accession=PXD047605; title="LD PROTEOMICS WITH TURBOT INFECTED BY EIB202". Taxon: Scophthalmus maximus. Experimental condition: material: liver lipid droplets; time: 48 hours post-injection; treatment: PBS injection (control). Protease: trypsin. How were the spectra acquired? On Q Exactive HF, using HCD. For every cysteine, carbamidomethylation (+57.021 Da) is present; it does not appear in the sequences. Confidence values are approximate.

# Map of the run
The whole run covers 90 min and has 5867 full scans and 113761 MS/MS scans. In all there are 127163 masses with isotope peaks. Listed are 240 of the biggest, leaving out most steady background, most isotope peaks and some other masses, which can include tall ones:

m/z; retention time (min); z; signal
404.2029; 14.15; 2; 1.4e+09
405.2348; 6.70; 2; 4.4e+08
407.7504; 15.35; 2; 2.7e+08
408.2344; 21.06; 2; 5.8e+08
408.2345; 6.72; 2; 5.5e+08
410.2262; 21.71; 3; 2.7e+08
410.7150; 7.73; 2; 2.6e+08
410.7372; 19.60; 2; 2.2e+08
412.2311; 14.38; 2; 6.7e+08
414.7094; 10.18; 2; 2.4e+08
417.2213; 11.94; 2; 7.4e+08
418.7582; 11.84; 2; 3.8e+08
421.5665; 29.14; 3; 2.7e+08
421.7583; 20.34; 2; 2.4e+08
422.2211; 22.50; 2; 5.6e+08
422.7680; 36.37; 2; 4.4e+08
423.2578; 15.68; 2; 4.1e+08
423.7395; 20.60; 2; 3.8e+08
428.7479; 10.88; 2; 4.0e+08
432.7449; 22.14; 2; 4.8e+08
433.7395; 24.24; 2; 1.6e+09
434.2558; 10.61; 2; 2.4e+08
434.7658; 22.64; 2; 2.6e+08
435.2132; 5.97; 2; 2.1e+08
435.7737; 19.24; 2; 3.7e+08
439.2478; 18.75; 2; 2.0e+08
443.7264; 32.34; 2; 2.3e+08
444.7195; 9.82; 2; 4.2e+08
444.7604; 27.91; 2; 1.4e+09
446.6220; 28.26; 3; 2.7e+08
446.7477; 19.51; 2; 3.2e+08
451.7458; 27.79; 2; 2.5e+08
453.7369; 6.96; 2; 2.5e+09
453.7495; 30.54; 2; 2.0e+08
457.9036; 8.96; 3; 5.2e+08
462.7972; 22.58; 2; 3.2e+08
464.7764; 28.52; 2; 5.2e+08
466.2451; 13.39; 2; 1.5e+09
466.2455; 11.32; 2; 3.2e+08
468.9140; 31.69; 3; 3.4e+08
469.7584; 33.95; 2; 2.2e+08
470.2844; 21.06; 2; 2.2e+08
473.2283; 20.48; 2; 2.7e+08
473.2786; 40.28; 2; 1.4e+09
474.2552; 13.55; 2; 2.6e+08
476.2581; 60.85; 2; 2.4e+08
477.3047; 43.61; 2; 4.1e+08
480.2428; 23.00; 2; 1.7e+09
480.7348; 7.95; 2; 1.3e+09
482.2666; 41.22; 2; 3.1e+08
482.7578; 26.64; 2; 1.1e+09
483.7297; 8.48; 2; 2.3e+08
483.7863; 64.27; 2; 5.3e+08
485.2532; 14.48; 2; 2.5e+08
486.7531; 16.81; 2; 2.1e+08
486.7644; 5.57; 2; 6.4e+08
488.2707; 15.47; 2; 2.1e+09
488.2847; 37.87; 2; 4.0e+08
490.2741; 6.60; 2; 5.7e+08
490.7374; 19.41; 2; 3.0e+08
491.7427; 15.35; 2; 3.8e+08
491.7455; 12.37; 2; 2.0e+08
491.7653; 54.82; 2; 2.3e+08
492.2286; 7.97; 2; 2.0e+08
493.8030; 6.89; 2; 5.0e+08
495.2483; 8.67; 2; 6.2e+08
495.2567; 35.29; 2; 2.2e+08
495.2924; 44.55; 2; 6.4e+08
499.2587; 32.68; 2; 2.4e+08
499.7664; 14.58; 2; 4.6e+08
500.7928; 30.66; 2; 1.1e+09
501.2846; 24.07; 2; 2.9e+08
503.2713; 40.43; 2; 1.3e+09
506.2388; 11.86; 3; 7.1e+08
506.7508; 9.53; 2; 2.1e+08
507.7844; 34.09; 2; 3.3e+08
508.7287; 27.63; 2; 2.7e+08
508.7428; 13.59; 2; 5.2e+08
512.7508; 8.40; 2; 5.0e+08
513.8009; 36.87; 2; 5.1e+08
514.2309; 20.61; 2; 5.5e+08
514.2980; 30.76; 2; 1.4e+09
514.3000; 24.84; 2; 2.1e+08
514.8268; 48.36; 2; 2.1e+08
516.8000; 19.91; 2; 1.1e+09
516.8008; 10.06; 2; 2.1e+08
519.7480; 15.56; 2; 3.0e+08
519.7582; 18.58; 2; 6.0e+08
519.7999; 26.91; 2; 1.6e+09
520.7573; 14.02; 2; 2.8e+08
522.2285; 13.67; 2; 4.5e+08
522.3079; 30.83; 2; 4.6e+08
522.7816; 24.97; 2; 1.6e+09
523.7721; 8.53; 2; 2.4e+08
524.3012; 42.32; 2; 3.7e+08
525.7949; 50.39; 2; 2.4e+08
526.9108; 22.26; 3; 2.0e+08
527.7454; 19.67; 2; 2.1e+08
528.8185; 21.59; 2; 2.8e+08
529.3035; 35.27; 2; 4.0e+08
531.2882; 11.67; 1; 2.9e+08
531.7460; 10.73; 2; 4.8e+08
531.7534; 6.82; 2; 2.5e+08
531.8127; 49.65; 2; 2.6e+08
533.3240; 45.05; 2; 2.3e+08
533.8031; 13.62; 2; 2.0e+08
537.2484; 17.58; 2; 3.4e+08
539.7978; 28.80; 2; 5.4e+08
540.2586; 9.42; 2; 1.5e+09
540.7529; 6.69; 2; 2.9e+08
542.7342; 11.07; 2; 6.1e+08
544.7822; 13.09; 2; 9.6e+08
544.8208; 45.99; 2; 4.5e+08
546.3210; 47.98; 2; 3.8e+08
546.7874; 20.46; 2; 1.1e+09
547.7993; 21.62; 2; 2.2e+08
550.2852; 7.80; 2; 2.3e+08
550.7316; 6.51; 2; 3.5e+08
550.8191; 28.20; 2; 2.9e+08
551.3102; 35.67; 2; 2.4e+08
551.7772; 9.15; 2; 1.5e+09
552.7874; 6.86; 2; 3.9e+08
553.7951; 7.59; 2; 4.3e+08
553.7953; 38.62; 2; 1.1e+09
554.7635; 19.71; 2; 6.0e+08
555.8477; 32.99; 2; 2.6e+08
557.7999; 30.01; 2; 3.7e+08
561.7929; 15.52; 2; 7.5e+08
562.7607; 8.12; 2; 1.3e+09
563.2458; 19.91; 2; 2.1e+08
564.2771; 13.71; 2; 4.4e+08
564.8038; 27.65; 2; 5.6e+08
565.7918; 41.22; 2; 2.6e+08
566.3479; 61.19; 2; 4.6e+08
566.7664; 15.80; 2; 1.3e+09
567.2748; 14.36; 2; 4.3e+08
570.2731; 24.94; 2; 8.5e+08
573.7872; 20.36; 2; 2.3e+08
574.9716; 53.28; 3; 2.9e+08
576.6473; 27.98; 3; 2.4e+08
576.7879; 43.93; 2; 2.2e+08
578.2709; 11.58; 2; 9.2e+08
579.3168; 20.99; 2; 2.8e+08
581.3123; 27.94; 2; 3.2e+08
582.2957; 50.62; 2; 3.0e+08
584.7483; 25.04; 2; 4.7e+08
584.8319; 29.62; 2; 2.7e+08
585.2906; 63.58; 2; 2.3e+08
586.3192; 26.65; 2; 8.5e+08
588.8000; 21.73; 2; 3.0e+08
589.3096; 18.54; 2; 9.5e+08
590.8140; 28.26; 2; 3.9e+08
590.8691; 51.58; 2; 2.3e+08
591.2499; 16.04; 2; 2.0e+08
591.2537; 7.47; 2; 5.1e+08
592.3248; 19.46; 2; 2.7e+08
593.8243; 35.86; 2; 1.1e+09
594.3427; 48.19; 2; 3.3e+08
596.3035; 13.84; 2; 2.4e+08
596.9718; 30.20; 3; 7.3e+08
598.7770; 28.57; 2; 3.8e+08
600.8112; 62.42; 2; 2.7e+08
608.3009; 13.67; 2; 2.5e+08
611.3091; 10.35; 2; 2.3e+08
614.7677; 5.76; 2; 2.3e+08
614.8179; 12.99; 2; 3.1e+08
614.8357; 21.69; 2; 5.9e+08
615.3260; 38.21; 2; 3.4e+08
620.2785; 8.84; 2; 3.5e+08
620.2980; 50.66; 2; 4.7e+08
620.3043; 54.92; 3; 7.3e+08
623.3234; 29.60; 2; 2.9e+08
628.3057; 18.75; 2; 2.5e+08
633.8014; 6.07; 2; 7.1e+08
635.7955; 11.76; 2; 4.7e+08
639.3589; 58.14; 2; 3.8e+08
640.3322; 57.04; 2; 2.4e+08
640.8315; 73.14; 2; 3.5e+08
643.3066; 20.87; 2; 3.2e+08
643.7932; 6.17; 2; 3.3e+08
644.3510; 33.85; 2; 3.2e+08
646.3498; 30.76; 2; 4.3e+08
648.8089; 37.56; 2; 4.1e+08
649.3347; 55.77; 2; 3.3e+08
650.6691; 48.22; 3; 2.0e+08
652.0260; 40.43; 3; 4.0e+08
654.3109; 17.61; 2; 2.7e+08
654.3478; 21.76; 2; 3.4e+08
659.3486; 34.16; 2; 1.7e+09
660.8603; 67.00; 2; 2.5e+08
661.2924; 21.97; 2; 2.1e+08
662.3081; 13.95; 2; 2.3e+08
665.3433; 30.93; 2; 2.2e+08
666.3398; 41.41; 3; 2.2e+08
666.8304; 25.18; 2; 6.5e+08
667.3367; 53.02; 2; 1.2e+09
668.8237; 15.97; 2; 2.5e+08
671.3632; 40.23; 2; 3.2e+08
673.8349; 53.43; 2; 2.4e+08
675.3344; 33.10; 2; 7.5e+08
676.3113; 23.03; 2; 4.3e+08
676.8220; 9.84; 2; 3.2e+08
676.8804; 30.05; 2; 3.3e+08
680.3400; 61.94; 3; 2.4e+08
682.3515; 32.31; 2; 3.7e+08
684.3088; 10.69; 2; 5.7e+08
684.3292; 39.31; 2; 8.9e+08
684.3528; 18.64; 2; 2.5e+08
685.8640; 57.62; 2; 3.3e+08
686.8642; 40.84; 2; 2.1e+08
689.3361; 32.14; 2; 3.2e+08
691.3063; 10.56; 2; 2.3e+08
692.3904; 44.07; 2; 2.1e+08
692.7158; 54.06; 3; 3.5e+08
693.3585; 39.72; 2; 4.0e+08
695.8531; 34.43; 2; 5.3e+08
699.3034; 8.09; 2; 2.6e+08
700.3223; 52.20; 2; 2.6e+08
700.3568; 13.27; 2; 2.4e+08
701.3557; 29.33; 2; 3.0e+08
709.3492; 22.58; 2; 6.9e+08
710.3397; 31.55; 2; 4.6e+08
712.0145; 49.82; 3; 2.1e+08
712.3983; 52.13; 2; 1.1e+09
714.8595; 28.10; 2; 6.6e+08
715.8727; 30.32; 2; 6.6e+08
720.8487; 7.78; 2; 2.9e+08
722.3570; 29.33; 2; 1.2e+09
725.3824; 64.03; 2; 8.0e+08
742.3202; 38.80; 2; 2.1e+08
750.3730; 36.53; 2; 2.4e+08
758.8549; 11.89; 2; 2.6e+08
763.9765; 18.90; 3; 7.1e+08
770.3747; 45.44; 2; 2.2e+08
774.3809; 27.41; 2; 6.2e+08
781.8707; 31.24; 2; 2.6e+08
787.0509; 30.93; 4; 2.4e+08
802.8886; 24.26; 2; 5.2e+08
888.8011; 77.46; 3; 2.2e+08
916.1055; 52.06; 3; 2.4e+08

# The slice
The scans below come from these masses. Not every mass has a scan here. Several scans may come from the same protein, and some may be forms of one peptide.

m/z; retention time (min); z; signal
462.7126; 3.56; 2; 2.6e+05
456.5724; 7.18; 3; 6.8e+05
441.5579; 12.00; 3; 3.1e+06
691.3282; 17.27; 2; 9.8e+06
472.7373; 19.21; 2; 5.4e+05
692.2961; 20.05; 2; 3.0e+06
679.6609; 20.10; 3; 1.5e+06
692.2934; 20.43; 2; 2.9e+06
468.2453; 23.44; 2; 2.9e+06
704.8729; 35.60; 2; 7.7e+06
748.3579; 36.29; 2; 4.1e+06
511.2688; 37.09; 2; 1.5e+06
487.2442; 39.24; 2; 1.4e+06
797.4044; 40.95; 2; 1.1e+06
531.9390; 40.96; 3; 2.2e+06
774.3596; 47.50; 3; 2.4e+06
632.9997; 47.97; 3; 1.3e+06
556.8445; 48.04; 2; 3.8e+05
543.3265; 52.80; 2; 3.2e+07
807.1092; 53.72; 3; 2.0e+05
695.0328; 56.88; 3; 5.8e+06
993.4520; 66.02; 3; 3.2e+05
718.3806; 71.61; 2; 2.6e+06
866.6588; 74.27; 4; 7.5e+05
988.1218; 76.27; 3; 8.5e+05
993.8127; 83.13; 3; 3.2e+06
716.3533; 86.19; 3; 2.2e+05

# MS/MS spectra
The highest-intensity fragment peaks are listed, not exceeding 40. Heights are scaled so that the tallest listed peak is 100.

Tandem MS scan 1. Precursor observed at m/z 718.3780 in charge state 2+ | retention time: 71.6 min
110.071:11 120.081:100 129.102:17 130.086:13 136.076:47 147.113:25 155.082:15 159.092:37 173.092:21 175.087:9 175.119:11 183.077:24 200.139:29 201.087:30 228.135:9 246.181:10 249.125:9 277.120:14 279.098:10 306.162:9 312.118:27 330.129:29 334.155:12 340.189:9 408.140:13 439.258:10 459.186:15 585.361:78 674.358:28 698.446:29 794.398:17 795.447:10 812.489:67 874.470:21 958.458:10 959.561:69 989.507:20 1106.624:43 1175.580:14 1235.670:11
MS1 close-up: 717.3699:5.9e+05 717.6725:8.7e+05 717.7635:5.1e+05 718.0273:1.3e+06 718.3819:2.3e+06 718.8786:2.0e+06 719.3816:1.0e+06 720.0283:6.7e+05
Ions assigned:
147.113 y1 +K
246.181 y2 +V
585.361 y5 +PEL
698.446 y6 +L
812.489 y7 +N
959.561 y8 +F
1106.624 y9 +F
1235.670 y10 +E
201.087 b2 +EA
330.129 b3 +E
129.102 y1-H2O
130.086 y1-NH3
183.077 b2-H2O
312.118 b3-H2O
459.186 b4-H2O
173.092 a2
200.139 int. NL-CO
228.135 int. NL
249.125 int. EF-CO
277.120 int. EF
340.189 int. LPE
439.258 int. PELV
120.081 F immonium
First choice: EAEFFNLPELVK
Confidence in the match: high, 99%
From: Putative BTB/POZ domain-containing protein KCTD8-like (F2P81_007704, A0A2U9C9G4)
Likely co-fragmented peptide: FWETDPSIWDSINNTGLR, charge 3, m/z 717.68; its peaks: y1 175.119, b2 334.155, y6 674.358, y8 874.470, y9 989.507, y10 1175.580

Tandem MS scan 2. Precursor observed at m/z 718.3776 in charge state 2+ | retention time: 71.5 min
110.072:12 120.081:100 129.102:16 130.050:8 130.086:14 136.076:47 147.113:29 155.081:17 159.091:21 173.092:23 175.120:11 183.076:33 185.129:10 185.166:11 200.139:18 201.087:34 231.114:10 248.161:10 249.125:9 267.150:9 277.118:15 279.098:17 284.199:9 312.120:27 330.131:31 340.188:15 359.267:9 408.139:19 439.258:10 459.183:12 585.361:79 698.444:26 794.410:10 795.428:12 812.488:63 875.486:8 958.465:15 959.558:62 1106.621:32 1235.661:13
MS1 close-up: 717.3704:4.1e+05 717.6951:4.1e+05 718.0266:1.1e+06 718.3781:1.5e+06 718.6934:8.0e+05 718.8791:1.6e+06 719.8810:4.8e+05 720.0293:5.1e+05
The same precursor as scan 1 and at about the same time. The peaks in common include that scan's b3, y1, y5, y6, y7, y8, y9 and y10.
Ions assigned:
147.113 y1 +K
359.267 y3 +LV
585.361 y5 +PE
698.444 y6 +L
812.488 y7 +N
959.558 y8 +F
1106.621 y9 +F
1235.661 y10 +E
201.087 b2 +EA
330.131 b3 +E
129.102 y1-H2O
130.086 y1-NH3
183.076 b2-H2O
312.120 b3-H2O
459.183 b4-H2O
173.092 a2
249.125 int. EF-CO
277.118 int. EF
340.188 int. LPE
439.258 int. PELV
120.081 F immonium
First choice: EAEFFNLPELVK
Confidence in the match: high, 99%
From: Putative BTB/POZ domain-containing protein KCTD8-like (F2P81_007704, A0A2U9C9G4)

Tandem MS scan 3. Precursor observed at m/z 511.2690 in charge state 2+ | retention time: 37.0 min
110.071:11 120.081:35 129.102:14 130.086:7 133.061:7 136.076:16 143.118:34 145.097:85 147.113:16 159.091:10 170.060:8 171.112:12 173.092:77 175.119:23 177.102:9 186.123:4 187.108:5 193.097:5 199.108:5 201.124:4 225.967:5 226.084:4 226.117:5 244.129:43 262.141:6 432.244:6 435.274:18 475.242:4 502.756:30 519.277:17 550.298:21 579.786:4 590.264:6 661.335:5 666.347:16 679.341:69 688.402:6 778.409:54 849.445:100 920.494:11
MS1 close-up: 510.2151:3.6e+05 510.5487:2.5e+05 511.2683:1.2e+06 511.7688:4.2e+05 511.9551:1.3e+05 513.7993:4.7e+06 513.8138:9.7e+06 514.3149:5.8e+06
Ions assigned:
175.119 y1 +R
435.274 y3 +FL
550.298 y4 +D
679.341 y5 +E
778.409 y6 +V
849.445 y7 +A
173.092 b2 +TA
244.129 b3 +A
661.335 y5-H2O
226.117 b3-H2O
145.097 a2
502.756 precursor-NH3++
143.118 int. AV-CO
171.112 int. AV
120.081 F immonium
First choice: TAAVEDFLR
Confidence in the match: high, 99%
From: GTPase-activating protein and VPS9 domain-containing protein 1 (gapvd1, A0A8D2ZRM3)

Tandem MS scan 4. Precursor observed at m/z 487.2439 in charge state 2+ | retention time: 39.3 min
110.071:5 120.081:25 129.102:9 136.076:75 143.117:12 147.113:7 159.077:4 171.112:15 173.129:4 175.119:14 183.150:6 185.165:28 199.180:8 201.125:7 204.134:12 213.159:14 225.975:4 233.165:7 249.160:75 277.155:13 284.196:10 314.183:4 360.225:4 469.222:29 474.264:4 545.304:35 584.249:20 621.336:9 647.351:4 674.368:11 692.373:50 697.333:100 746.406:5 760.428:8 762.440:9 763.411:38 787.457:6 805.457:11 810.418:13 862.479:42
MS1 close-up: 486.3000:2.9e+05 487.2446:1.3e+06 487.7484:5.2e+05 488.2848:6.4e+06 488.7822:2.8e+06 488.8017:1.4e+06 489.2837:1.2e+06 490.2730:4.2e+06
Ions assigned:
175.119 y1 +R
469.222 y3 +YM
584.249 y4 +D
697.333 y5 +L
810.418 y6 +I
277.155 b2 +YI
249.160 a2
136.076 Y immonium
First choice: YILDYMR
Confidence in the match: high, 98%
From: Putative BTB/POZ domain-containing protein KCTD8-like (F2P81_007704, A0A2U9C9G4)

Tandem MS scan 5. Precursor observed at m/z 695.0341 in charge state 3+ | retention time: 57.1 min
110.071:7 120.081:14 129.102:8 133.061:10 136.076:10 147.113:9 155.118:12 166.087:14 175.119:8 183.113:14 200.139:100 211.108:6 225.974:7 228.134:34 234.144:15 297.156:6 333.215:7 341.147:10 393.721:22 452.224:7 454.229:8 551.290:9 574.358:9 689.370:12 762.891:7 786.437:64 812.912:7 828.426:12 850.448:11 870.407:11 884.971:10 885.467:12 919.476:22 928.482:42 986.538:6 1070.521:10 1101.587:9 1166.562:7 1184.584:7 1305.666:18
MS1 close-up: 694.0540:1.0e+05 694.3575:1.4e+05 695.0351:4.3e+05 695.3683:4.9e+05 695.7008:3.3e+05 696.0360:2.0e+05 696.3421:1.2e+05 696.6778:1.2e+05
Ions assigned:
147.113 y1 +K
234.144 y2 +S
333.215 y3 +V
574.358 y5 +QL
689.370 y6 +D
786.437 y7 +P
393.721 y7++
986.538 y9 +SL
1101.587 y10 +D
551.290 y10++
1305.666 y12 +GF
828.426 y16++
884.971 y17++ +L
928.482 y18++ +S
228.134 b2 +NL
1184.584 b12
129.102 y1-H2O
762.891 y14-NH3++
919.476 y18-H2O++
211.108 b2-NH3
297.156 b3-H2O
1166.562 b12-H2O
200.139 a2
341.147 int. PDQ
454.229 int. LPDQ
110.071 H immonium
120.081 F immonium
885.467 y17++ M+1
First choice: NLSLGGHVGFDSLPDQLVSK
Confidence in the match: high, 99%
From: Septin 8a (SEPTIN8, A0A8D3C8N0)

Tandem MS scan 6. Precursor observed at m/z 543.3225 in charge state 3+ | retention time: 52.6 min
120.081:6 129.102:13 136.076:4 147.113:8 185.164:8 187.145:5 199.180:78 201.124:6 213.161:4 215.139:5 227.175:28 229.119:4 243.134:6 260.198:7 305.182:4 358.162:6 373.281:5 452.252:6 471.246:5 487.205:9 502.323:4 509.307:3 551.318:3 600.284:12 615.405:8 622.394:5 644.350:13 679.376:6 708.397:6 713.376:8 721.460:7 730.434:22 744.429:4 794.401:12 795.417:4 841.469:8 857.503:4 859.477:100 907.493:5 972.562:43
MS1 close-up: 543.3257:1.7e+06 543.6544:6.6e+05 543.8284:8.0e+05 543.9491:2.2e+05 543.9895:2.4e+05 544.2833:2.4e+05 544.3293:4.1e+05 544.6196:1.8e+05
Ions assigned:
147.113 y1 +K
305.182 y3 +SA
452.252 y4 +F
551.318 y5 +V
679.376 y6 +Q
794.401 y7 +D
907.493 y8 +L
644.350 y12++
708.397 y13++ +K
213.161 b2 +IV
622.394 b6
721.460 b7 +V
129.102 y1-H2O
201.124 y2-NH3
185.164 a2
120.081 F immonium
First choice: IVKPPSVLDQVFSAK
Confidence in the match: fairly high, 90%
From: Ubiquitin-like modifier-activating enzyme ATG7 (ATG7, A0A8D3ATK5)
Likely co-fragmented peptide: ILEDIEILK, charge 2, m/z 543.33; its peaks: b2 227.175, y2 260.198, y3 373.281, b4 471.246, y4 502.323, y5 615.405, b6 713.376, y6 730.434, y7 859.477, y8 972.562

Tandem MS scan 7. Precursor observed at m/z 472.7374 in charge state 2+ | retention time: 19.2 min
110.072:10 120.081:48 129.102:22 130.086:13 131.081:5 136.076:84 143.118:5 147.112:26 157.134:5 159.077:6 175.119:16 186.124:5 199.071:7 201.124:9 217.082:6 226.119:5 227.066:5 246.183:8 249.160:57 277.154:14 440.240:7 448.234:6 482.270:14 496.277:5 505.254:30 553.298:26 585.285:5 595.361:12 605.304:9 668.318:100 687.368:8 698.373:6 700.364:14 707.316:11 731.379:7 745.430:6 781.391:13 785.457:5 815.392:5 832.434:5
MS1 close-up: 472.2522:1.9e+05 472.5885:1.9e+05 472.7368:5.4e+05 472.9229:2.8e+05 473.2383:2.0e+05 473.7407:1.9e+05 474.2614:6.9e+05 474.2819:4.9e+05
Ions assigned:
175.119 y1 +R
448.234 y4 +AMA
505.254 y5 +G
668.318 y6 +Y
277.154 b2 +YL
249.160 a2
136.076 Y immonium
First choice: YLYGAMAR
Confidence in the match: fairly high, 90%
From: GTPase-activating protein and VPS9 domain-containing protein 1 (gapvd1, A0A8D2ZRM3)

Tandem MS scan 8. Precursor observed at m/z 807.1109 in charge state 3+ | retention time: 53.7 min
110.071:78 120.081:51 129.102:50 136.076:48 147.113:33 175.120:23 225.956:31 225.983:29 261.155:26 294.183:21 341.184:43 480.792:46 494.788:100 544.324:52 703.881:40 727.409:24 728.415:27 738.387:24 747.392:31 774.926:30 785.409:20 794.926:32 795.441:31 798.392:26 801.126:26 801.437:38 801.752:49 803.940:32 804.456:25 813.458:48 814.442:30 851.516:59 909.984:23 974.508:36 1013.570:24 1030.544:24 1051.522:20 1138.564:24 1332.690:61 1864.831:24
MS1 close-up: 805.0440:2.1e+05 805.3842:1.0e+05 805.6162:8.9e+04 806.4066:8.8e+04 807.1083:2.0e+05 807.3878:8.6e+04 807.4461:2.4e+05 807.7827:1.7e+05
Ions assigned:
147.113 y1 +K
261.155 y2 +N
813.458 y7
1013.570 y9 +SL
1332.690 y12 +GFD
851.516 b9
494.788 b10++ +H
544.324 b11++ +V
703.881 b14++ +GFD
747.392 b15++ +S
803.940 b16++ +L
909.984 b18++ +PD
1030.544 b20++ +QL
795.441 y7-H2O
738.387 b15-H2O++
794.926 b16-H2O++
129.102 a2
801.437 precursor-NH3+++
110.071 H immonium
120.081 F immonium
First choice: GVRPLSLAGHVGFDSLPDQLVNK
Confidence in the match: fairly high, 90%
From: a variant or close relative of Septin 8a (SEPTIN8, A0A8D3C8N0)

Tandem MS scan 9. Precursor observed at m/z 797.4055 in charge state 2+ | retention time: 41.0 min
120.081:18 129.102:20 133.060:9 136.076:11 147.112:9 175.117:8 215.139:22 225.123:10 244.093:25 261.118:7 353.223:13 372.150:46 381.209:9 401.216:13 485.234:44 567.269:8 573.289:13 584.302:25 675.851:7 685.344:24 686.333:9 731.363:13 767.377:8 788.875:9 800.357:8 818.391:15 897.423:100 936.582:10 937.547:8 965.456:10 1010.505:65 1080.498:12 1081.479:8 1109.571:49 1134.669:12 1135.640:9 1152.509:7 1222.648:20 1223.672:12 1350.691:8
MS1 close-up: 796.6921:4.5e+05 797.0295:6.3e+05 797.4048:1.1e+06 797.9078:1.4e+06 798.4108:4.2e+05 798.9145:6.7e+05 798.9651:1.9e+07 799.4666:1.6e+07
Ions assigned:
175.117 y1 +R
401.216 y3 +PE
685.344 y5 +HF
800.357 y6 +D
897.423 y7 +P
1010.505 y8 +L
1109.571 y9 +V
1222.648 y10 +L
1350.691 y11 +Q
675.851 y11++
244.093 b2 +DQ
372.150 b3 +Q
485.234 b4 +L
584.302 b5 +V
567.269 b5-NH3
120.081 F immonium
First choice: DQQLVLPDHFPER
Confidence in the match: high, 99%
From: Putative BTB/POZ domain-containing protein KCTD8-like (F2P81_007704, A0A2U9C9G4)

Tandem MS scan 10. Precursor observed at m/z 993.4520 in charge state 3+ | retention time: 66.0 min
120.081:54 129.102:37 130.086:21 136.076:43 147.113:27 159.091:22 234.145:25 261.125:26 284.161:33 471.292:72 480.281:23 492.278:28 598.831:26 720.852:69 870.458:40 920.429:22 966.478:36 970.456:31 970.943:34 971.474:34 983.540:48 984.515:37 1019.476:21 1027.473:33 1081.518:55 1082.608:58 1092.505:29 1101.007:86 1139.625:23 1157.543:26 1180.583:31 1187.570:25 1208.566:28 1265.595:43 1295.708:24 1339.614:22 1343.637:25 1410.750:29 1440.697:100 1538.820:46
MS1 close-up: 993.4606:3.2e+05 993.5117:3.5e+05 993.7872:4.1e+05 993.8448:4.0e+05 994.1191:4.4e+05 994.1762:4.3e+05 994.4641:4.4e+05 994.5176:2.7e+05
Ions assigned:
147.113 y1 +K
471.292 y4 +PQV
1187.570 y10
970.456 y16++
1027.473 y17++ +N
1101.007 y18++ +F
1157.543 y19++ +L
1265.595 y21++ +DT
129.102 y1-H2O
130.086 y1-NH3
1092.505 y18-NH3++
284.161 b3-H2O
120.081 F immonium
First choice: STLM[Oxidation]DTLFNTNFENFESSHFEPQVK
Confidence in the match: fairly high, 90%
From: a variant or close relative of Septin 8a (SEPTIN8, A0A8D3C8N0)
Likely co-fragmented peptide: RGPAGLGFNIVGGVDQPYVDNDSGIFVSK, charge 3, m/z 993.51; its peaks: y2 234.145, y4 480.281, b9 870.458, b10 983.540, y10 1081.518, b11 1082.608, y11 1180.583, b15 1410.750, y13 1440.697, b16 1538.820

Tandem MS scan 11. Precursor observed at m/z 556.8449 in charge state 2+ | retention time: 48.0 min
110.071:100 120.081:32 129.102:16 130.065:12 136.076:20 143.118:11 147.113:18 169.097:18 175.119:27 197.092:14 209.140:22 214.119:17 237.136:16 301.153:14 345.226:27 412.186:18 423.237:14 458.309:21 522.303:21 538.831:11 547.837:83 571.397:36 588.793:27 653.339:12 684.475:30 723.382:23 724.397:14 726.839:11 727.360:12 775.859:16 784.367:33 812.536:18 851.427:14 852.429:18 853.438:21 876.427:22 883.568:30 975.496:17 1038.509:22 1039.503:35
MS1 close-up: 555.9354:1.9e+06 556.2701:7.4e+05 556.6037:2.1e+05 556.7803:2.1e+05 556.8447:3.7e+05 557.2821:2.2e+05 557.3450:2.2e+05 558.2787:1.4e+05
Ions assigned:
175.119 y1 +R
345.226 y3 +GL
458.309 y4 +L
571.397 y5 +L
684.475 y6 +L
812.536 y7 +Q
883.568 y8 +A
301.153 b3 +QTA
412.186 b4-NH3
547.837 precursor-H2O++
First choice: QTAQLLLGLR
Confidence in the match: high, 99%
From: Zinc finger protein 865 (SMAX5B_007813, A0A2U9B2N7)

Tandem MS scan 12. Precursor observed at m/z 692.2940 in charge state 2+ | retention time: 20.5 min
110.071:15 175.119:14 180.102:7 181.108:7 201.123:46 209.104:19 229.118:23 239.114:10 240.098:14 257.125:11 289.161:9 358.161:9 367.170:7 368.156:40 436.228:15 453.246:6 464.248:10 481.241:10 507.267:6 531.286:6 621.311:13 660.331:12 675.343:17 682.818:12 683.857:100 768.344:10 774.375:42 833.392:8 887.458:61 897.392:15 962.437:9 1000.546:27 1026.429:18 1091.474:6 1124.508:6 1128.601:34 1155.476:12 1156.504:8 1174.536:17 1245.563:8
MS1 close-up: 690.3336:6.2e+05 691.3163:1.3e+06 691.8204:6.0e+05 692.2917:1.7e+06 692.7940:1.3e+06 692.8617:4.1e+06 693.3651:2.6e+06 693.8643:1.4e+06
Ions assigned:
175.119 y1 +R
289.161 y2 +N
436.228 y3 +F
507.267 y4 +A
621.311 y5 +N
768.344 y6 +M[Oxidation]
897.392 y7 +E
1026.429 y8 +E
1155.476 y9 +E
229.118 b2 +DL
358.161 b3 +E
833.392 y7-CH4SO
962.437 y8-CH4SO
1091.474 y9-CH4SO
201.123 a2
First choice: DLEEEM[Oxidation]NAFNR
Confidence in the match: high, 99%
From: Septin 8a (SEPTIN8, A0A8D3C8N0)
Likely co-fragmented peptide: QQQILNEENLR, charge 2, m/z 692.86; its peaks: b2 257.125, y4 531.286, y5 660.331, y6 774.375, y7 887.458, y8 1000.546, y9 1128.601

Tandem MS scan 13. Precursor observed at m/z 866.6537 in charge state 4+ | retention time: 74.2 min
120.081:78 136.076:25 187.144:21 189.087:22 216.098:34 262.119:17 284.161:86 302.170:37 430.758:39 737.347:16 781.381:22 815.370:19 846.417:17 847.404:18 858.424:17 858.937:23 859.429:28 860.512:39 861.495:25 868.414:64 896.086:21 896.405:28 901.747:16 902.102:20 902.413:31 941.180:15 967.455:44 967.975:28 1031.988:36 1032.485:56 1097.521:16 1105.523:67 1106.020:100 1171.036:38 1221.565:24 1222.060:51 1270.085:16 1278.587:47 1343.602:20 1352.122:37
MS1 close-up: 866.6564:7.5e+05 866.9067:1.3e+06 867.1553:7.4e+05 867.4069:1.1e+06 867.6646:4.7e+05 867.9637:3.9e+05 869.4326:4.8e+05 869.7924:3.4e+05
Ions assigned:
860.512 y7
430.758 y7++
967.455 y16++
1031.988 y17++ +E
1105.523 y18++ +F
737.347 y18+++
1171.036 y19++ +M
1221.565 y20++ +T
1278.587 y21++ +N
1352.122 y22++ +F
901.747 y22+++
189.087 b2 +ST
302.170 b3 +L
1270.085 y21-NH3++
1343.602 y22-NH3++
284.161 b3-H2O
216.098 int. NT
262.119 int. FN
120.081 F immonium
136.076 Y immonium
1032.485 y17++ M+1
1106.020 y18++ M+1
1222.060 y20++ M+1
First choice: STLMNTLFNTMFENEEASHYQN[Deamidated]GVYLRPR
Confidence in the match: medium, 80%
Other possibilities: STLMNTLFNTMFEN[Deamidated]EEASHYQNGVYLRPR (very low, 5%); something else (very low, 15%)
From: Septin 8a (SEPTIN8, A0A8D3C8N0)

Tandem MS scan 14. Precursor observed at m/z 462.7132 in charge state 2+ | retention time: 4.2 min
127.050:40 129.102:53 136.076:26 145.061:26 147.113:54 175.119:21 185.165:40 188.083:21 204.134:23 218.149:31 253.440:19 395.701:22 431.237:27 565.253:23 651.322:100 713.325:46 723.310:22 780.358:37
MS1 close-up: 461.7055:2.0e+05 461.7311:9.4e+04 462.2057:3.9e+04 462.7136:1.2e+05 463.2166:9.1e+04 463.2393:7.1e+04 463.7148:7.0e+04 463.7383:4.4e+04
Ions assigned:
175.119 y1 +R
431.237 y3 +QQ
651.322 y5 +GY
780.358 y6 +E
145.061 b2 +GS
127.050 b2-H2O
136.076 Y immonium
First choice: GSEGYQQR
Confidence in the match: fairly high, 95%
From: GTPase-activating protein and VPS9 domain-containing protein 1 (gapvd1, A0A8D2ZRM3)

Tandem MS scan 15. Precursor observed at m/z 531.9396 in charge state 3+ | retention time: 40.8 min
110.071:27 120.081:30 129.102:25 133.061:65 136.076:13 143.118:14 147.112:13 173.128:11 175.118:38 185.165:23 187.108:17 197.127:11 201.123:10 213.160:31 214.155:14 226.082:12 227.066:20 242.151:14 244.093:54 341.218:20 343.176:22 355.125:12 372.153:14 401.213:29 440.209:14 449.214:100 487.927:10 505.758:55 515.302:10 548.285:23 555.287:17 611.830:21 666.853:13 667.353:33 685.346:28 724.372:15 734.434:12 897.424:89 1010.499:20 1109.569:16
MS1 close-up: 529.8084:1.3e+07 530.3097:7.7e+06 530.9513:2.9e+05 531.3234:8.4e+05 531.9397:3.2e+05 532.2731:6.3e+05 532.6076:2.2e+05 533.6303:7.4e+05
Same neutral mass as scan 9, at another charge and at about the same time. Shared peaks include that scan's b2, b3, y1, y3, y5, y7, y8 and y9.
Ions assigned:
175.118 y1 +R
401.213 y3 +PE
548.285 y4 +F
685.346 y5 +H
343.176 y5++
897.424 y7 +PD
449.214 y7++
1010.499 y8 +L
505.758 y8++
1109.569 y9 +V
555.287 y9++
611.830 y10++ +L
244.093 b2 +DQ
372.153 b3 +Q
440.209 y7-H2O++
666.853 y11-H2O++
667.353 y11-NH3++
226.082 b2-H2O
227.066 b2-NH3
355.125 b3-NH3
185.165 int. LV-CO
213.160 int. LV
214.155 int. QL-CO
242.151 int. QL
341.218 int. QLV
110.071 H immonium
120.081 F immonium
First choice: DQQLVLPDHFPER
Confidence in the match: high, 99%
From: Putative BTB/POZ domain-containing protein KCTD8-like (F2P81_007704, A0A2U9C9G4)

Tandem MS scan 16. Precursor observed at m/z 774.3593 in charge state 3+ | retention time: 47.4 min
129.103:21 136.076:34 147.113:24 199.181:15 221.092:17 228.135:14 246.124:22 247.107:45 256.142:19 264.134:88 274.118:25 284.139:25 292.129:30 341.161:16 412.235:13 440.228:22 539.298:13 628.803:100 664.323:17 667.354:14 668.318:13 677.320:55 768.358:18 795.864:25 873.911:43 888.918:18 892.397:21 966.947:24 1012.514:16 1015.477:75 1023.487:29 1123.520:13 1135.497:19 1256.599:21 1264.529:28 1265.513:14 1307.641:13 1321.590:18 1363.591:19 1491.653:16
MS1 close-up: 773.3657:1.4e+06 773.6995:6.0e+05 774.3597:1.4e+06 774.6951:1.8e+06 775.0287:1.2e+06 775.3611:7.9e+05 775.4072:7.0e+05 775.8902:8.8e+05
Ions assigned:
147.113 y1 +K
892.397 y7
1135.497 y9 +NE
1264.529 y10 +E
1363.591 y11 +V
1491.653 y12 +Q
795.864 y13++ +V
873.911 y15++ +GV
966.947 y16++ +W
1015.477 y17++ +P
677.320 y17+++
292.129 b2 +QY
129.103 y1-H2O
274.118 b2-H2O
264.134 a2
768.358 precursor-H2O+++
228.135 int. VQ
256.142 int. PW-CO
284.139 int. PW
341.161 int. PWG
440.228 int. PWGV
539.298 int. PWGVV
667.354 int. PWGVVQ
136.076 Y immonium
First choice: QYPWGVVQVENESHCDFVK
Confidence in the match: high, 99%
From: Septin 8a (SEPTIN8, A0A8D3C8N0)

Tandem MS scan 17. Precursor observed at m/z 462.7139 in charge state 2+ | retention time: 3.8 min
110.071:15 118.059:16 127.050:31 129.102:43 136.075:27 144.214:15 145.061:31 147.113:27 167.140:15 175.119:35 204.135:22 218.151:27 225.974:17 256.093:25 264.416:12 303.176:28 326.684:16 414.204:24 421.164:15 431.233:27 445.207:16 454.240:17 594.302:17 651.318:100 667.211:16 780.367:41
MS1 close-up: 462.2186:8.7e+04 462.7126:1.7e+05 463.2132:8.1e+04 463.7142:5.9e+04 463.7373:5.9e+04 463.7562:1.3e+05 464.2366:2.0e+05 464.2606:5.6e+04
The same precursor as scan 14 and at about the same time. Recurring here: that scan's b2, y1, y3, y5 and y6.
Ions assigned:
175.119 y1 +R
303.176 y2 +Q
431.233 y3 +Q
594.302 y4 +Y
651.318 y5 +G
780.367 y6 +E
145.061 b2 +GS
414.204 y3-NH3
127.050 b2-H2O
256.093 b3-H2O
136.075 Y immonium
First choice: GSEGYQQR
Confidence in the match: high, 99%
From: GTPase-activating protein and VPS9 domain-containing protein 1 (gapvd1, A0A8D2ZRM3)

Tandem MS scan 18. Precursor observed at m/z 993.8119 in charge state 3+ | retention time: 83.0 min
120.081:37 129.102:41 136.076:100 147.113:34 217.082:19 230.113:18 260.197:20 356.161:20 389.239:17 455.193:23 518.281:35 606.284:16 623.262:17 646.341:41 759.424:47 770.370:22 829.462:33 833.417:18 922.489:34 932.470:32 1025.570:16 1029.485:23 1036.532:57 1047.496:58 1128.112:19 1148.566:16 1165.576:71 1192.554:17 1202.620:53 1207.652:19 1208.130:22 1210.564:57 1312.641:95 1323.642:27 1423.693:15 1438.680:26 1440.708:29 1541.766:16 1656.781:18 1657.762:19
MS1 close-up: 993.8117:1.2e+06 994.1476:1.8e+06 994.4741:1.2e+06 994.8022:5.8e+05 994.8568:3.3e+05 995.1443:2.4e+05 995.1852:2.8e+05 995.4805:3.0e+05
Ions assigned:
147.113 y1 +K
260.197 y2 +L
389.239 y3 +E
518.281 y4 +E
646.341 y5 +Q
759.424 y6 +L
922.489 y7 +Y
1036.532 y8 +N
1165.576 y9 +E
1312.641 y10 +F
1440.708 y11 +Q
1541.766 y12 +T
1656.781 y13 +D
623.262 b5
833.417 b7 +PI
932.470 b8 +V
1047.496 b9 +D
1210.564 b10 +Y
1323.642 b11 +I
1438.680 b12 +D
770.370 b13++ +T
1029.485 b17++
129.102 y1-H2O
1148.566 y9-NH3
1423.693 y11-NH3
1192.554 b10-H2O
217.082 a2
230.113 int. TQ
120.081 F immonium
136.076 Y immonium
First choice: EDSYKPIVDYIDTQFENYLQEELK
Confidence in the match: high, 99%
From: Septin 8a (SEPTIN8, A0A8D3C8N0)

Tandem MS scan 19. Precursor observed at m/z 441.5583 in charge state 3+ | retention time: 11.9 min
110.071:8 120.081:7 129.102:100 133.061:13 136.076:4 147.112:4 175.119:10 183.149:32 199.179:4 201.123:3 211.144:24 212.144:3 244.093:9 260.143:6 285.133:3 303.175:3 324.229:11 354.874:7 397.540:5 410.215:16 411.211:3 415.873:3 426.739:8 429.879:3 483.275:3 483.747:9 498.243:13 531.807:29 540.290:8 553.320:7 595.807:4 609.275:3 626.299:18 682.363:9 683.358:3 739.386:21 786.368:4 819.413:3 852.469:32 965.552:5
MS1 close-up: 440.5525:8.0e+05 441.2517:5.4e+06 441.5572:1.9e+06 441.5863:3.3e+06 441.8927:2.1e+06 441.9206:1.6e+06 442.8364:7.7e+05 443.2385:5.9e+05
Ions assigned:
175.119 y1 +R
303.175 y2 +Q
553.320 y4 +HI
682.363 y5 +E
819.413 y6 +H
410.215 y6++
483.747 y7++ +F
540.290 y8++ +L
244.093 b2 +DQ
595.807 y9-NH3++
110.071 H immonium
120.081 F immonium
First choice: DQLFHEHIQR
Confidence in the match: high, 99%
From: GTPase-activating protein and VPS9 domain-containing protein 1 (gapvd1, A0A8D2ZRM3)

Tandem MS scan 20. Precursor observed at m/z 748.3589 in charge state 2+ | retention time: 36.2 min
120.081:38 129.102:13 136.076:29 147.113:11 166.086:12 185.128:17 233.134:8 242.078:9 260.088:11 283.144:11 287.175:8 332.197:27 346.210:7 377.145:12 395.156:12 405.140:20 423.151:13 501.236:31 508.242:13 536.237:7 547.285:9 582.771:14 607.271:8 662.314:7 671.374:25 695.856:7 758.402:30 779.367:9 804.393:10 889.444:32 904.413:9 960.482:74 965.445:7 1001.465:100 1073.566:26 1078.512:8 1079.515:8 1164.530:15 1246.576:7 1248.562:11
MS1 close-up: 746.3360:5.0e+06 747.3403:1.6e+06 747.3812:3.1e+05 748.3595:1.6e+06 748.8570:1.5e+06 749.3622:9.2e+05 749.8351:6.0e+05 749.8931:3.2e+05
Ions assigned:
547.285 y5
662.314 y6 +D
904.413 y8 +NQ
1001.465 y9 +P
501.236 y9++
1164.530 y10 +Y
582.771 y10++
185.128 b2 +LA
332.197 b3 +F
242.078 int. GDS-H2O
260.088 int. GDS
120.081 F immonium
136.076 Y immonium
First choice: LAFYPNQDGDSLR
Confidence in the match: fairly high, 90%
From: GTPase-activating protein and VPS9 domain-containing protein 1 (gapvd1, A0A8D2ZRM3)

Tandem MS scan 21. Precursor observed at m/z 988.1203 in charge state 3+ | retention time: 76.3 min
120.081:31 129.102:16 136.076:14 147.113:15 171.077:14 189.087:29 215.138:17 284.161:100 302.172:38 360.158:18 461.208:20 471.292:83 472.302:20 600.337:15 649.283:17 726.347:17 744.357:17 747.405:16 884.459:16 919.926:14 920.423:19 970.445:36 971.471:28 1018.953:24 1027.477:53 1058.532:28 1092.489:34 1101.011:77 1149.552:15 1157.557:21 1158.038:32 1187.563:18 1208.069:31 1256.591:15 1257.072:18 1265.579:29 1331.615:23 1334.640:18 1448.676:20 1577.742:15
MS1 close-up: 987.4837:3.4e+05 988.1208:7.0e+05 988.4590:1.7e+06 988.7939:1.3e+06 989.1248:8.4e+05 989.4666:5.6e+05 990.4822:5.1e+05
Against scan 10, this peptide measures about 16.00 Da lighter. Recurring here: that scan's y1, y4, y10, y16++, y17++, y18++, y19++ and y21++.
Ions assigned:
147.113 y1 +K
471.292 y4 +PQV
600.337 y5 +E
747.405 y6 +F
884.459 y7 +H
1058.532 y9 +SS
1187.563 y10 +E
1334.640 y11 +F
1448.676 y12 +N
1577.742 y13 +E
919.926 y15++ +NF
970.445 y16++ +T
1027.477 y17++ +N
1101.011 y18++ +F
1157.557 y19++ +L
1208.069 y20++ +T
1265.579 y21++ +D
189.087 b2 +ST
302.172 b3 +L
649.283 b6 +MDT
129.102 y1-H2O
1018.953 y17-NH3++
1092.489 y18-NH3++
1256.591 y21-H2O++
1257.072 y21-NH3++
171.077 b2-H2O
284.161 b3-H2O
744.357 b7-H2O
215.138 int. TL
360.158 int. LMD
461.208 int. TLMD
120.081 F immonium
920.423 y15++ M+1
First choice: STLMDTLFNTNFENFESSHFEPQVK
Confidence in the match: high, 99%
From: a variant or close relative of Septin 8a (SEPTIN8, A0A8D3C8N0)

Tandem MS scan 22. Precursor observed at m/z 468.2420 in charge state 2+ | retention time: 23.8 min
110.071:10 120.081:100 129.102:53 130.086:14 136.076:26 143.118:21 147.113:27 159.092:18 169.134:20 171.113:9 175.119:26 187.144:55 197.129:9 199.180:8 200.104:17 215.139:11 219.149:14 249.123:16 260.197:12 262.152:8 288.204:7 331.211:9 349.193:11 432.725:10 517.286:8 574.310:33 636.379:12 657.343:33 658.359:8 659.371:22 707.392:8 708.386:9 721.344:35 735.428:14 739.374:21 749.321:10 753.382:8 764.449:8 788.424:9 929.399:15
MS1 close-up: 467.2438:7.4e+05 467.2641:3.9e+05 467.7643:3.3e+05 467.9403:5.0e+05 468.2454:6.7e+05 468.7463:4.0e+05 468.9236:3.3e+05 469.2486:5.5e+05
Ions assigned:
175.119 y1 +R
331.211 y3 +GV
517.286 y4 +W
574.310 y5 +G
721.344 y6 +M[Oxidation]
215.139 b2 +TL
657.343 y6-CH4SO
197.129 b2-H2O
187.144 a2
159.092 W immonium
First choice: TLM[Oxidation]GWGVR
Confidence in the match: fairly high, 90%
From: Ubiquitin-like modifier-activating enzyme ATG7 (ATG7, A0A8D3ATK5)

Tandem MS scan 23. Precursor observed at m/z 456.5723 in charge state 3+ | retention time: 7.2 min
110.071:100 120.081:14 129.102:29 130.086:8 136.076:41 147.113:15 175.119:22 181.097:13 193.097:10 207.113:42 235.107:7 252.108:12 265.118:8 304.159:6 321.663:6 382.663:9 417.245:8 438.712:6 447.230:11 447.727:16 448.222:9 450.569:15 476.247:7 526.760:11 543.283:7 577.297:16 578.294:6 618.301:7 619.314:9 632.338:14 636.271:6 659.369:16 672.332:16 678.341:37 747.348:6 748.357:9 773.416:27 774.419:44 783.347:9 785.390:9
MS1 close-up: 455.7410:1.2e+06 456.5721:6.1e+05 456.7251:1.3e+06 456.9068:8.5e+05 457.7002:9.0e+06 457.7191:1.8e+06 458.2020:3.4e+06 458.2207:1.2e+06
Ions assigned:
175.119 y1 +R
304.159 y2 +E
417.245 y3 +L
526.760 y9-NH3++
450.569 precursor-H2O+++
110.071 H immonium
First choice: QGLQTSQAHLER
Confidence in the match: fairly high, 90%
From: GTPase-activating protein and VPS9 domain-containing protein 1 (gapvd1, A0A8D2ZRM3)

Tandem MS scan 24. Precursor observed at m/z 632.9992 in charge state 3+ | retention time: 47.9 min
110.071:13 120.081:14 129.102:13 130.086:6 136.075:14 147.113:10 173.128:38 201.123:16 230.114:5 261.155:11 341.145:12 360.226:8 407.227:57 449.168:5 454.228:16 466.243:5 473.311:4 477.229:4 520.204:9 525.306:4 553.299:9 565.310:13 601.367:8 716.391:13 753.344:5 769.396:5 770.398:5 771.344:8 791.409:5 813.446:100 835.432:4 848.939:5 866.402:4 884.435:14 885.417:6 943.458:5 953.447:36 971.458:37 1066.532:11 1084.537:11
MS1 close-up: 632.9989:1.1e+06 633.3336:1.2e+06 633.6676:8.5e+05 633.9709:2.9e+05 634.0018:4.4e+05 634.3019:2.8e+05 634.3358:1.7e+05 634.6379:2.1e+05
Against scan 8, the neutral mass is about 522.34 Da lighter. Recurring here: scan 8's y1, y2 and y7.
Ions assigned:
147.113 y1 +K
261.155 y2 +N
360.226 y3 +V
473.311 y4 +L
601.367 y5 +Q
716.391 y6 +D
813.446 y7 +P
407.227 y7++
848.939 y16++
201.123 b2 +SL
466.243 b5 +AGH
565.310 b6 +V
769.396 b8 +GF
884.435 b9 +D
971.458 b10 +S
1084.537 b11 +L
129.102 y1-H2O
130.086 y1-NH3
953.447 b10-H2O
477.229 b10-H2O++
1066.532 b11-H2O
173.128 a2
943.458 a10
341.145 int. PDQ
454.228 int. LPDQ
553.299 int. PDQLV
110.071 H immonium
120.081 F immonium
First choice: SLAGHVGFDSLPDQLVNK
Confidence in the match: high, 99%
From: a variant or close relative of Septin 8a (SEPTIN8, A0A8D3C8N0)

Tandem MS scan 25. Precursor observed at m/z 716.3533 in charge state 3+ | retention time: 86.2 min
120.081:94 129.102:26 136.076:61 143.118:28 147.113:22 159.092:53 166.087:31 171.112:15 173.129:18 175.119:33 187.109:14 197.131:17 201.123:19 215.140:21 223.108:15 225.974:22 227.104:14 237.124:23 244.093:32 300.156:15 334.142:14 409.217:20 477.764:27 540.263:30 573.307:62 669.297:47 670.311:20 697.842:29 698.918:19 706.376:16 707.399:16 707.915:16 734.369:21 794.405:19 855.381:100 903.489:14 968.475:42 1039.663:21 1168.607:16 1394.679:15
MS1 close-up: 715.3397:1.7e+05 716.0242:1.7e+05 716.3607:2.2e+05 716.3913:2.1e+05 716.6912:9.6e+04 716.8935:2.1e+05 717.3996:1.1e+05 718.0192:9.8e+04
Ions assigned:
175.119 y1 +R
409.217 y3 +FS
540.263 y4 +M
669.297 y5 +E
855.381 y6 +W
968.475 y7 +L
1394.679 y11
697.842 y11++
334.142 b3-H2O
734.369 b7-H2O
223.108 a2
173.129 int. SL-CO
187.109 int. SV
201.123 int. SL
215.140 int. TL
227.104 int. PE
120.081 F immonium
136.076 Y immonium
159.092 W immonium
First choice: YSTLTSVPESLLWEMFSR at M+1
Confidence in the match: fairly high, 90%
From: Putative BTB/POZ domain-containing protein KCTD8-like (F2P81_007704, A0A2U9C9G4)

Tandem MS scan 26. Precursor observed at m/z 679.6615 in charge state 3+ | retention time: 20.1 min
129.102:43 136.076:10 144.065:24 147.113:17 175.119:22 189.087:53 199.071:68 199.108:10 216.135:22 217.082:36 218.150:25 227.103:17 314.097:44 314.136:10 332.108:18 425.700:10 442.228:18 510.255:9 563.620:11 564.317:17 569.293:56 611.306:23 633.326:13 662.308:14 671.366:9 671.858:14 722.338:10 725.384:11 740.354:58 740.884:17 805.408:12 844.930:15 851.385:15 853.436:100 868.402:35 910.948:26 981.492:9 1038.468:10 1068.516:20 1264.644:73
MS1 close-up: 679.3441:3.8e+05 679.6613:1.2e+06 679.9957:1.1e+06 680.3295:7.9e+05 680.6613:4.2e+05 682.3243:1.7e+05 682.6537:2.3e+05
Ions assigned:
147.113 y1 +K
218.150 y2 +A
510.255 y4 +YE
611.306 y5 +T
740.354 y6 +E
868.402 y7 +Q
981.492 y8 +L
1068.516 y9 +S
1264.644 y11 +PV
853.436 y15++
569.293 y15+++
910.948 y16++ +D
217.082 b2 +DT
332.108 b3 +D
129.102 y1-H2O
722.338 y6-H2O
851.385 y7-NH3
425.700 y7-H2O++
844.930 y15-NH3++
199.071 b2-H2O
314.097 b3-H2O
1038.468 b10-H2O
189.087 a2
199.108 int. PE-CO
216.135 int. SK
227.103 int. PE
314.136 int. TDP
442.228 int. PESK
136.076 Y immonium
First choice: DTDPESKPVSLQETYEAK
Confidence in the match: high, 99%
From: a variant or close relative of Septin 8a (SEPTIN8, A0A8D3C8N0)

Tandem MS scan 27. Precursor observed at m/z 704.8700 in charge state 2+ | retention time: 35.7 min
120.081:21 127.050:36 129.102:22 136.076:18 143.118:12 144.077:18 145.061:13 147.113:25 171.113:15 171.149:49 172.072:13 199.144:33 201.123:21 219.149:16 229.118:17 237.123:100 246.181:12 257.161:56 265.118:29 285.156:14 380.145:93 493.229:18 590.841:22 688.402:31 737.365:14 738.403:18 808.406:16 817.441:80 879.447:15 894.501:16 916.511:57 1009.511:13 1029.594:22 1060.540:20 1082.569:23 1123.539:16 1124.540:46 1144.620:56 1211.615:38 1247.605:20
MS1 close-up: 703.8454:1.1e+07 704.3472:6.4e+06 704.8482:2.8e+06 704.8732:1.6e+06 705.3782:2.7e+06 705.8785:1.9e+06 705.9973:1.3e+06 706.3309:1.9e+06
Ions assigned:
147.113 y1 +K
688.402 y6
817.441 y7 +E
916.511 y8 +V
1029.594 y9 +L
1144.620 y10 +D
265.118 b2 +TY
380.145 b3 +D
493.229 b4 +L
129.102 y1-H2O
237.123 a2
201.123 int. DL-CO
229.118 int. DL
136.076 Y immonium
First choice: TYDLVESNVQLK
Confidence in the match: high, 99%
From: Septin 8a (SEPTIN8, A0A8D3C8N0)

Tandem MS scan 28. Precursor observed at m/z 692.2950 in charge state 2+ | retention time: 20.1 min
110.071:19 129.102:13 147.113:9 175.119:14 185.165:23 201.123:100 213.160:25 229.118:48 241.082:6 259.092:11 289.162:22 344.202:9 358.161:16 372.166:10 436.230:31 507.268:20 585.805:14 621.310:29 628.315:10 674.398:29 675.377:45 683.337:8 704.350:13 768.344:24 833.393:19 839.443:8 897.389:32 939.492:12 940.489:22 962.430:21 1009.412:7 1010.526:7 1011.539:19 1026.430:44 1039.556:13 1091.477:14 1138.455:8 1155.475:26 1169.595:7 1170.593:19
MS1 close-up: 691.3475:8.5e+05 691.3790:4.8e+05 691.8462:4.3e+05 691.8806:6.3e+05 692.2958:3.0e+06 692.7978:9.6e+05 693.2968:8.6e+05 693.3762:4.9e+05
Same precursor as scan 12 and at about the same time. The peaks in common include scan 12's y2, y3, y4, y5, y6, y7, y8 and y9.
Ions assigned:
175.119 y1 +R
289.162 y2 +N
436.230 y3 +F
507.268 y4 +A
621.310 y5 +N
768.344 y6 +M[Oxidation]
897.389 y7 +E
1026.430 y8 +E
1155.475 y9 +E
229.118 b2 +DL
358.161 b3 +E
704.350 y6-CH4SO
833.393 y7-CH4SO
962.430 y8-CH4SO
1009.412 y8-NH3
1091.477 y9-CH4SO
1138.455 y9-NH3
201.123 a2
241.082 int. EE-H2O
259.092 int. EE
First choice: DLEEEM[Oxidation]NAFNR
Confidence in the match: high, 99%
From: Septin 8a (SEPTIN8, A0A8D3C8N0)

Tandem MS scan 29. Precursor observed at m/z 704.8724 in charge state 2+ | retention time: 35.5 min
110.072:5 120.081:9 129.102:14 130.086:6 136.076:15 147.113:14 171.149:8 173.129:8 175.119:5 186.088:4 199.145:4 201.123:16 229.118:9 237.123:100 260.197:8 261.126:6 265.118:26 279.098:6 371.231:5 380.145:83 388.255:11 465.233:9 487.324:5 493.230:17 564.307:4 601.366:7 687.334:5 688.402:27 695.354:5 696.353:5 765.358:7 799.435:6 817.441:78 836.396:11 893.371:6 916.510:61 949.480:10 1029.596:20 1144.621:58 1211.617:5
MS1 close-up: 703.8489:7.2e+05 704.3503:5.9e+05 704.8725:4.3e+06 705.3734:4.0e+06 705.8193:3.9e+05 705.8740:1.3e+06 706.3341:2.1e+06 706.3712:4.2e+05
The same precursor as scan 27 and at about the same time. The peaks in common include that scan's b3, b4, y1, y6, y7, y8, y9 and y10.
Ions assigned:
147.113 y1 +K
260.197 y2 +L
388.255 y3 +Q
487.324 y4 +V
601.366 y5 +N
688.402 y6 +S
817.441 y7 +E
916.510 y8 +V
1029.596 y9 +L
1144.621 y10 +D
265.118 b2 +TY
380.145 b3 +D
493.230 b4 +L
129.102 y1-H2O
130.086 y1-NH3
371.231 y3-NH3
799.435 y7-H2O
237.123 a2
465.233 a4
696.353 precursor-NH3++
201.123 int. DL-CO
229.118 int. DL
279.098 int. YD
136.076 Y immonium
First choice: TYDLVESNVQLK
Confidence in the match: high, 99%
From: Septin 8a (SEPTIN8, A0A8D3C8N0)

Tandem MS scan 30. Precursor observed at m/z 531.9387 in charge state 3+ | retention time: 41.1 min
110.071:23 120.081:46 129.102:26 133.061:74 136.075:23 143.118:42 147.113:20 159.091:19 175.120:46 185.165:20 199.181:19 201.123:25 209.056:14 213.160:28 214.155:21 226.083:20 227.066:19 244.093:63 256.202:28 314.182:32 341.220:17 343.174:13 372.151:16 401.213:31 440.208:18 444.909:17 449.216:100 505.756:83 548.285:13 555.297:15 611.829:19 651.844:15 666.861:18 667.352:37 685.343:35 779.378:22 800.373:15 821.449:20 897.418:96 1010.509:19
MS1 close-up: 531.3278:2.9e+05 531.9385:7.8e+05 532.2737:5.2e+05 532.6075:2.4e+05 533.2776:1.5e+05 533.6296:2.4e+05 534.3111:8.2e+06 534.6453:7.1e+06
Same neutral mass as scan 9, at another charge and at about the same time. The peaks in common include scan 9's b2, b3, y1, y3, y5, y6, y7 and y8.
Ions assigned:
175.120 y1 +R
401.213 y3 +PE
548.285 y4 +F
685.343 y5 +H
343.174 y5++
800.373 y6 +D
897.418 y7 +P
449.216 y7++
1010.509 y8 +L
505.756 y8++
555.297 y9++ +V
611.829 y10++ +L
244.093 b2 +DQ
372.151 b3 +Q
440.208 y7-H2O++
666.861 y11-H2O++
667.352 y11-NH3++
226.083 b2-H2O
227.066 b2-NH3
185.165 int. LV-CO
213.160 int. LV
341.220 int. QLV
110.071 H immonium
120.081 F immonium
First choice: DQQLVLPDHFPER
Confidence in the match: high, 99%
From: Putative BTB/POZ domain-containing protein KCTD8-like (F2P81_007704, A0A2U9C9G4)

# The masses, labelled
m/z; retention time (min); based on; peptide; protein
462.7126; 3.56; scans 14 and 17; GSEGYQQR; gapvd1
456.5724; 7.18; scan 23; QGLQTSQAHLER; gapvd1
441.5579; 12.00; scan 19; DQLFHEHIQR; gapvd1
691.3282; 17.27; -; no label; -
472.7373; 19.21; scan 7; YLYGAMAR; gapvd1
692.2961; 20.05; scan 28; DLEEEM[Oxidation]NAFNR; SEPTIN8
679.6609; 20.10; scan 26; DTDPESKPVSLQETYEAK; a variant or close relative of SEPTIN8
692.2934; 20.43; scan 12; DLEEEM[Oxidation]NAFNR; SEPTIN8
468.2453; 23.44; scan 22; TLM[Oxidation]GWGVR; ATG7
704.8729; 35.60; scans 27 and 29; TYDLVESNVQLK; SEPTIN8
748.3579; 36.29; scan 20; LAFYPNQDGDSLR; gapvd1
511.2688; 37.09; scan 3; TAAVEDFLR; gapvd1
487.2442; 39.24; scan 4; YILDYMR; Putative BTB/POZ domain-containing protein KCTD8-like (A0A2U9C9G4)
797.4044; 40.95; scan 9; DQQLVLPDHFPER; Putative BTB/POZ domain-containing protein KCTD8-like (A0A2U9C9G4)
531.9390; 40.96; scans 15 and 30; DQQLVLPDHFPER; Putative BTB/POZ domain-containing protein KCTD8-like (A0A2U9C9G4)
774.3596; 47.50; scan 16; QYPWGVVQVENESHCDFVK; SEPTIN8
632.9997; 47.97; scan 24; SLAGHVGFDSLPDQLVNK; a variant or close relative of SEPTIN8
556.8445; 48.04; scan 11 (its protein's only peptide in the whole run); QTAQLLLGLR; Zinc finger protein 865 (A0A2U9B2N7) (rests on one peptide)
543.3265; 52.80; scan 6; IVKPPSVLDQVFSAK; ATG7
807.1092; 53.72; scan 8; GVRPLSLAGHVGFDSLPDQLVNK; a variant or close relative of SEPTIN8
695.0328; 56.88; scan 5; NLSLGGHVGFDSLPDQLVSK; SEPTIN8
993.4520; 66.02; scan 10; STLM[Oxidation]DTLFNTNFENFESSHFEPQVK; a variant or close relative of SEPTIN8
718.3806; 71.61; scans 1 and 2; EAEFFNLPELVK; Putative BTB/POZ domain-containing protein KCTD8-like (A0A2U9C9G4)
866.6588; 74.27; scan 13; STLMNTLFNTMFENEEASHYQN[Deamidated]GVYLRPR (site uncertain); SEPTIN8
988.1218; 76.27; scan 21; STLMDTLFNTNFENFESSHFEPQVK; a variant or close relative of SEPTIN8
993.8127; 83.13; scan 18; EDSYKPIVDYIDTQFENYLQEELK; SEPTIN8
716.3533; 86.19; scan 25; YSTLTSVPESLLWEMFSR at M+1; Putative BTB/POZ domain-containing protein KCTD8-like (A0A2U9C9G4)

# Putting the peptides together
- Scans 1, 2, 4, 9, 15, 25 and 30: 4 peptides of Putative BTB/POZ domain-containing protein KCTD8-like (F2P81_007704, A0A2U9C9G4). These scans cover residues 32-49, 74-93 and 99-110 of its 462 residues.
- Scans 3, 7, 14, 17, 19, 20 and 23: 6 peptides of GTPase-activating protein and VPS9 domain-containing protein 1 (gapvd1, A0A8D2ZRM3). These scans cover residues 238-245, 1229-1240, 1289-1305 and 1335-1357 of its 1485 residues.
- Scans 5, 8, 10, 12, 13, 16, 18, 21, 24, 26, 27, 28 and 29: 10 peptides of Septin 8a (SEPTIN8, A0A8D3C8N0) or of its close relatives.
- Scans 6 and 22: 2 peptides of Ubiquitin-like modifier-activating enzyme ATG7 (ATG7, A0A8D3ATK5). These scans cover residues 183-197 and 394-401 of its 716 residues.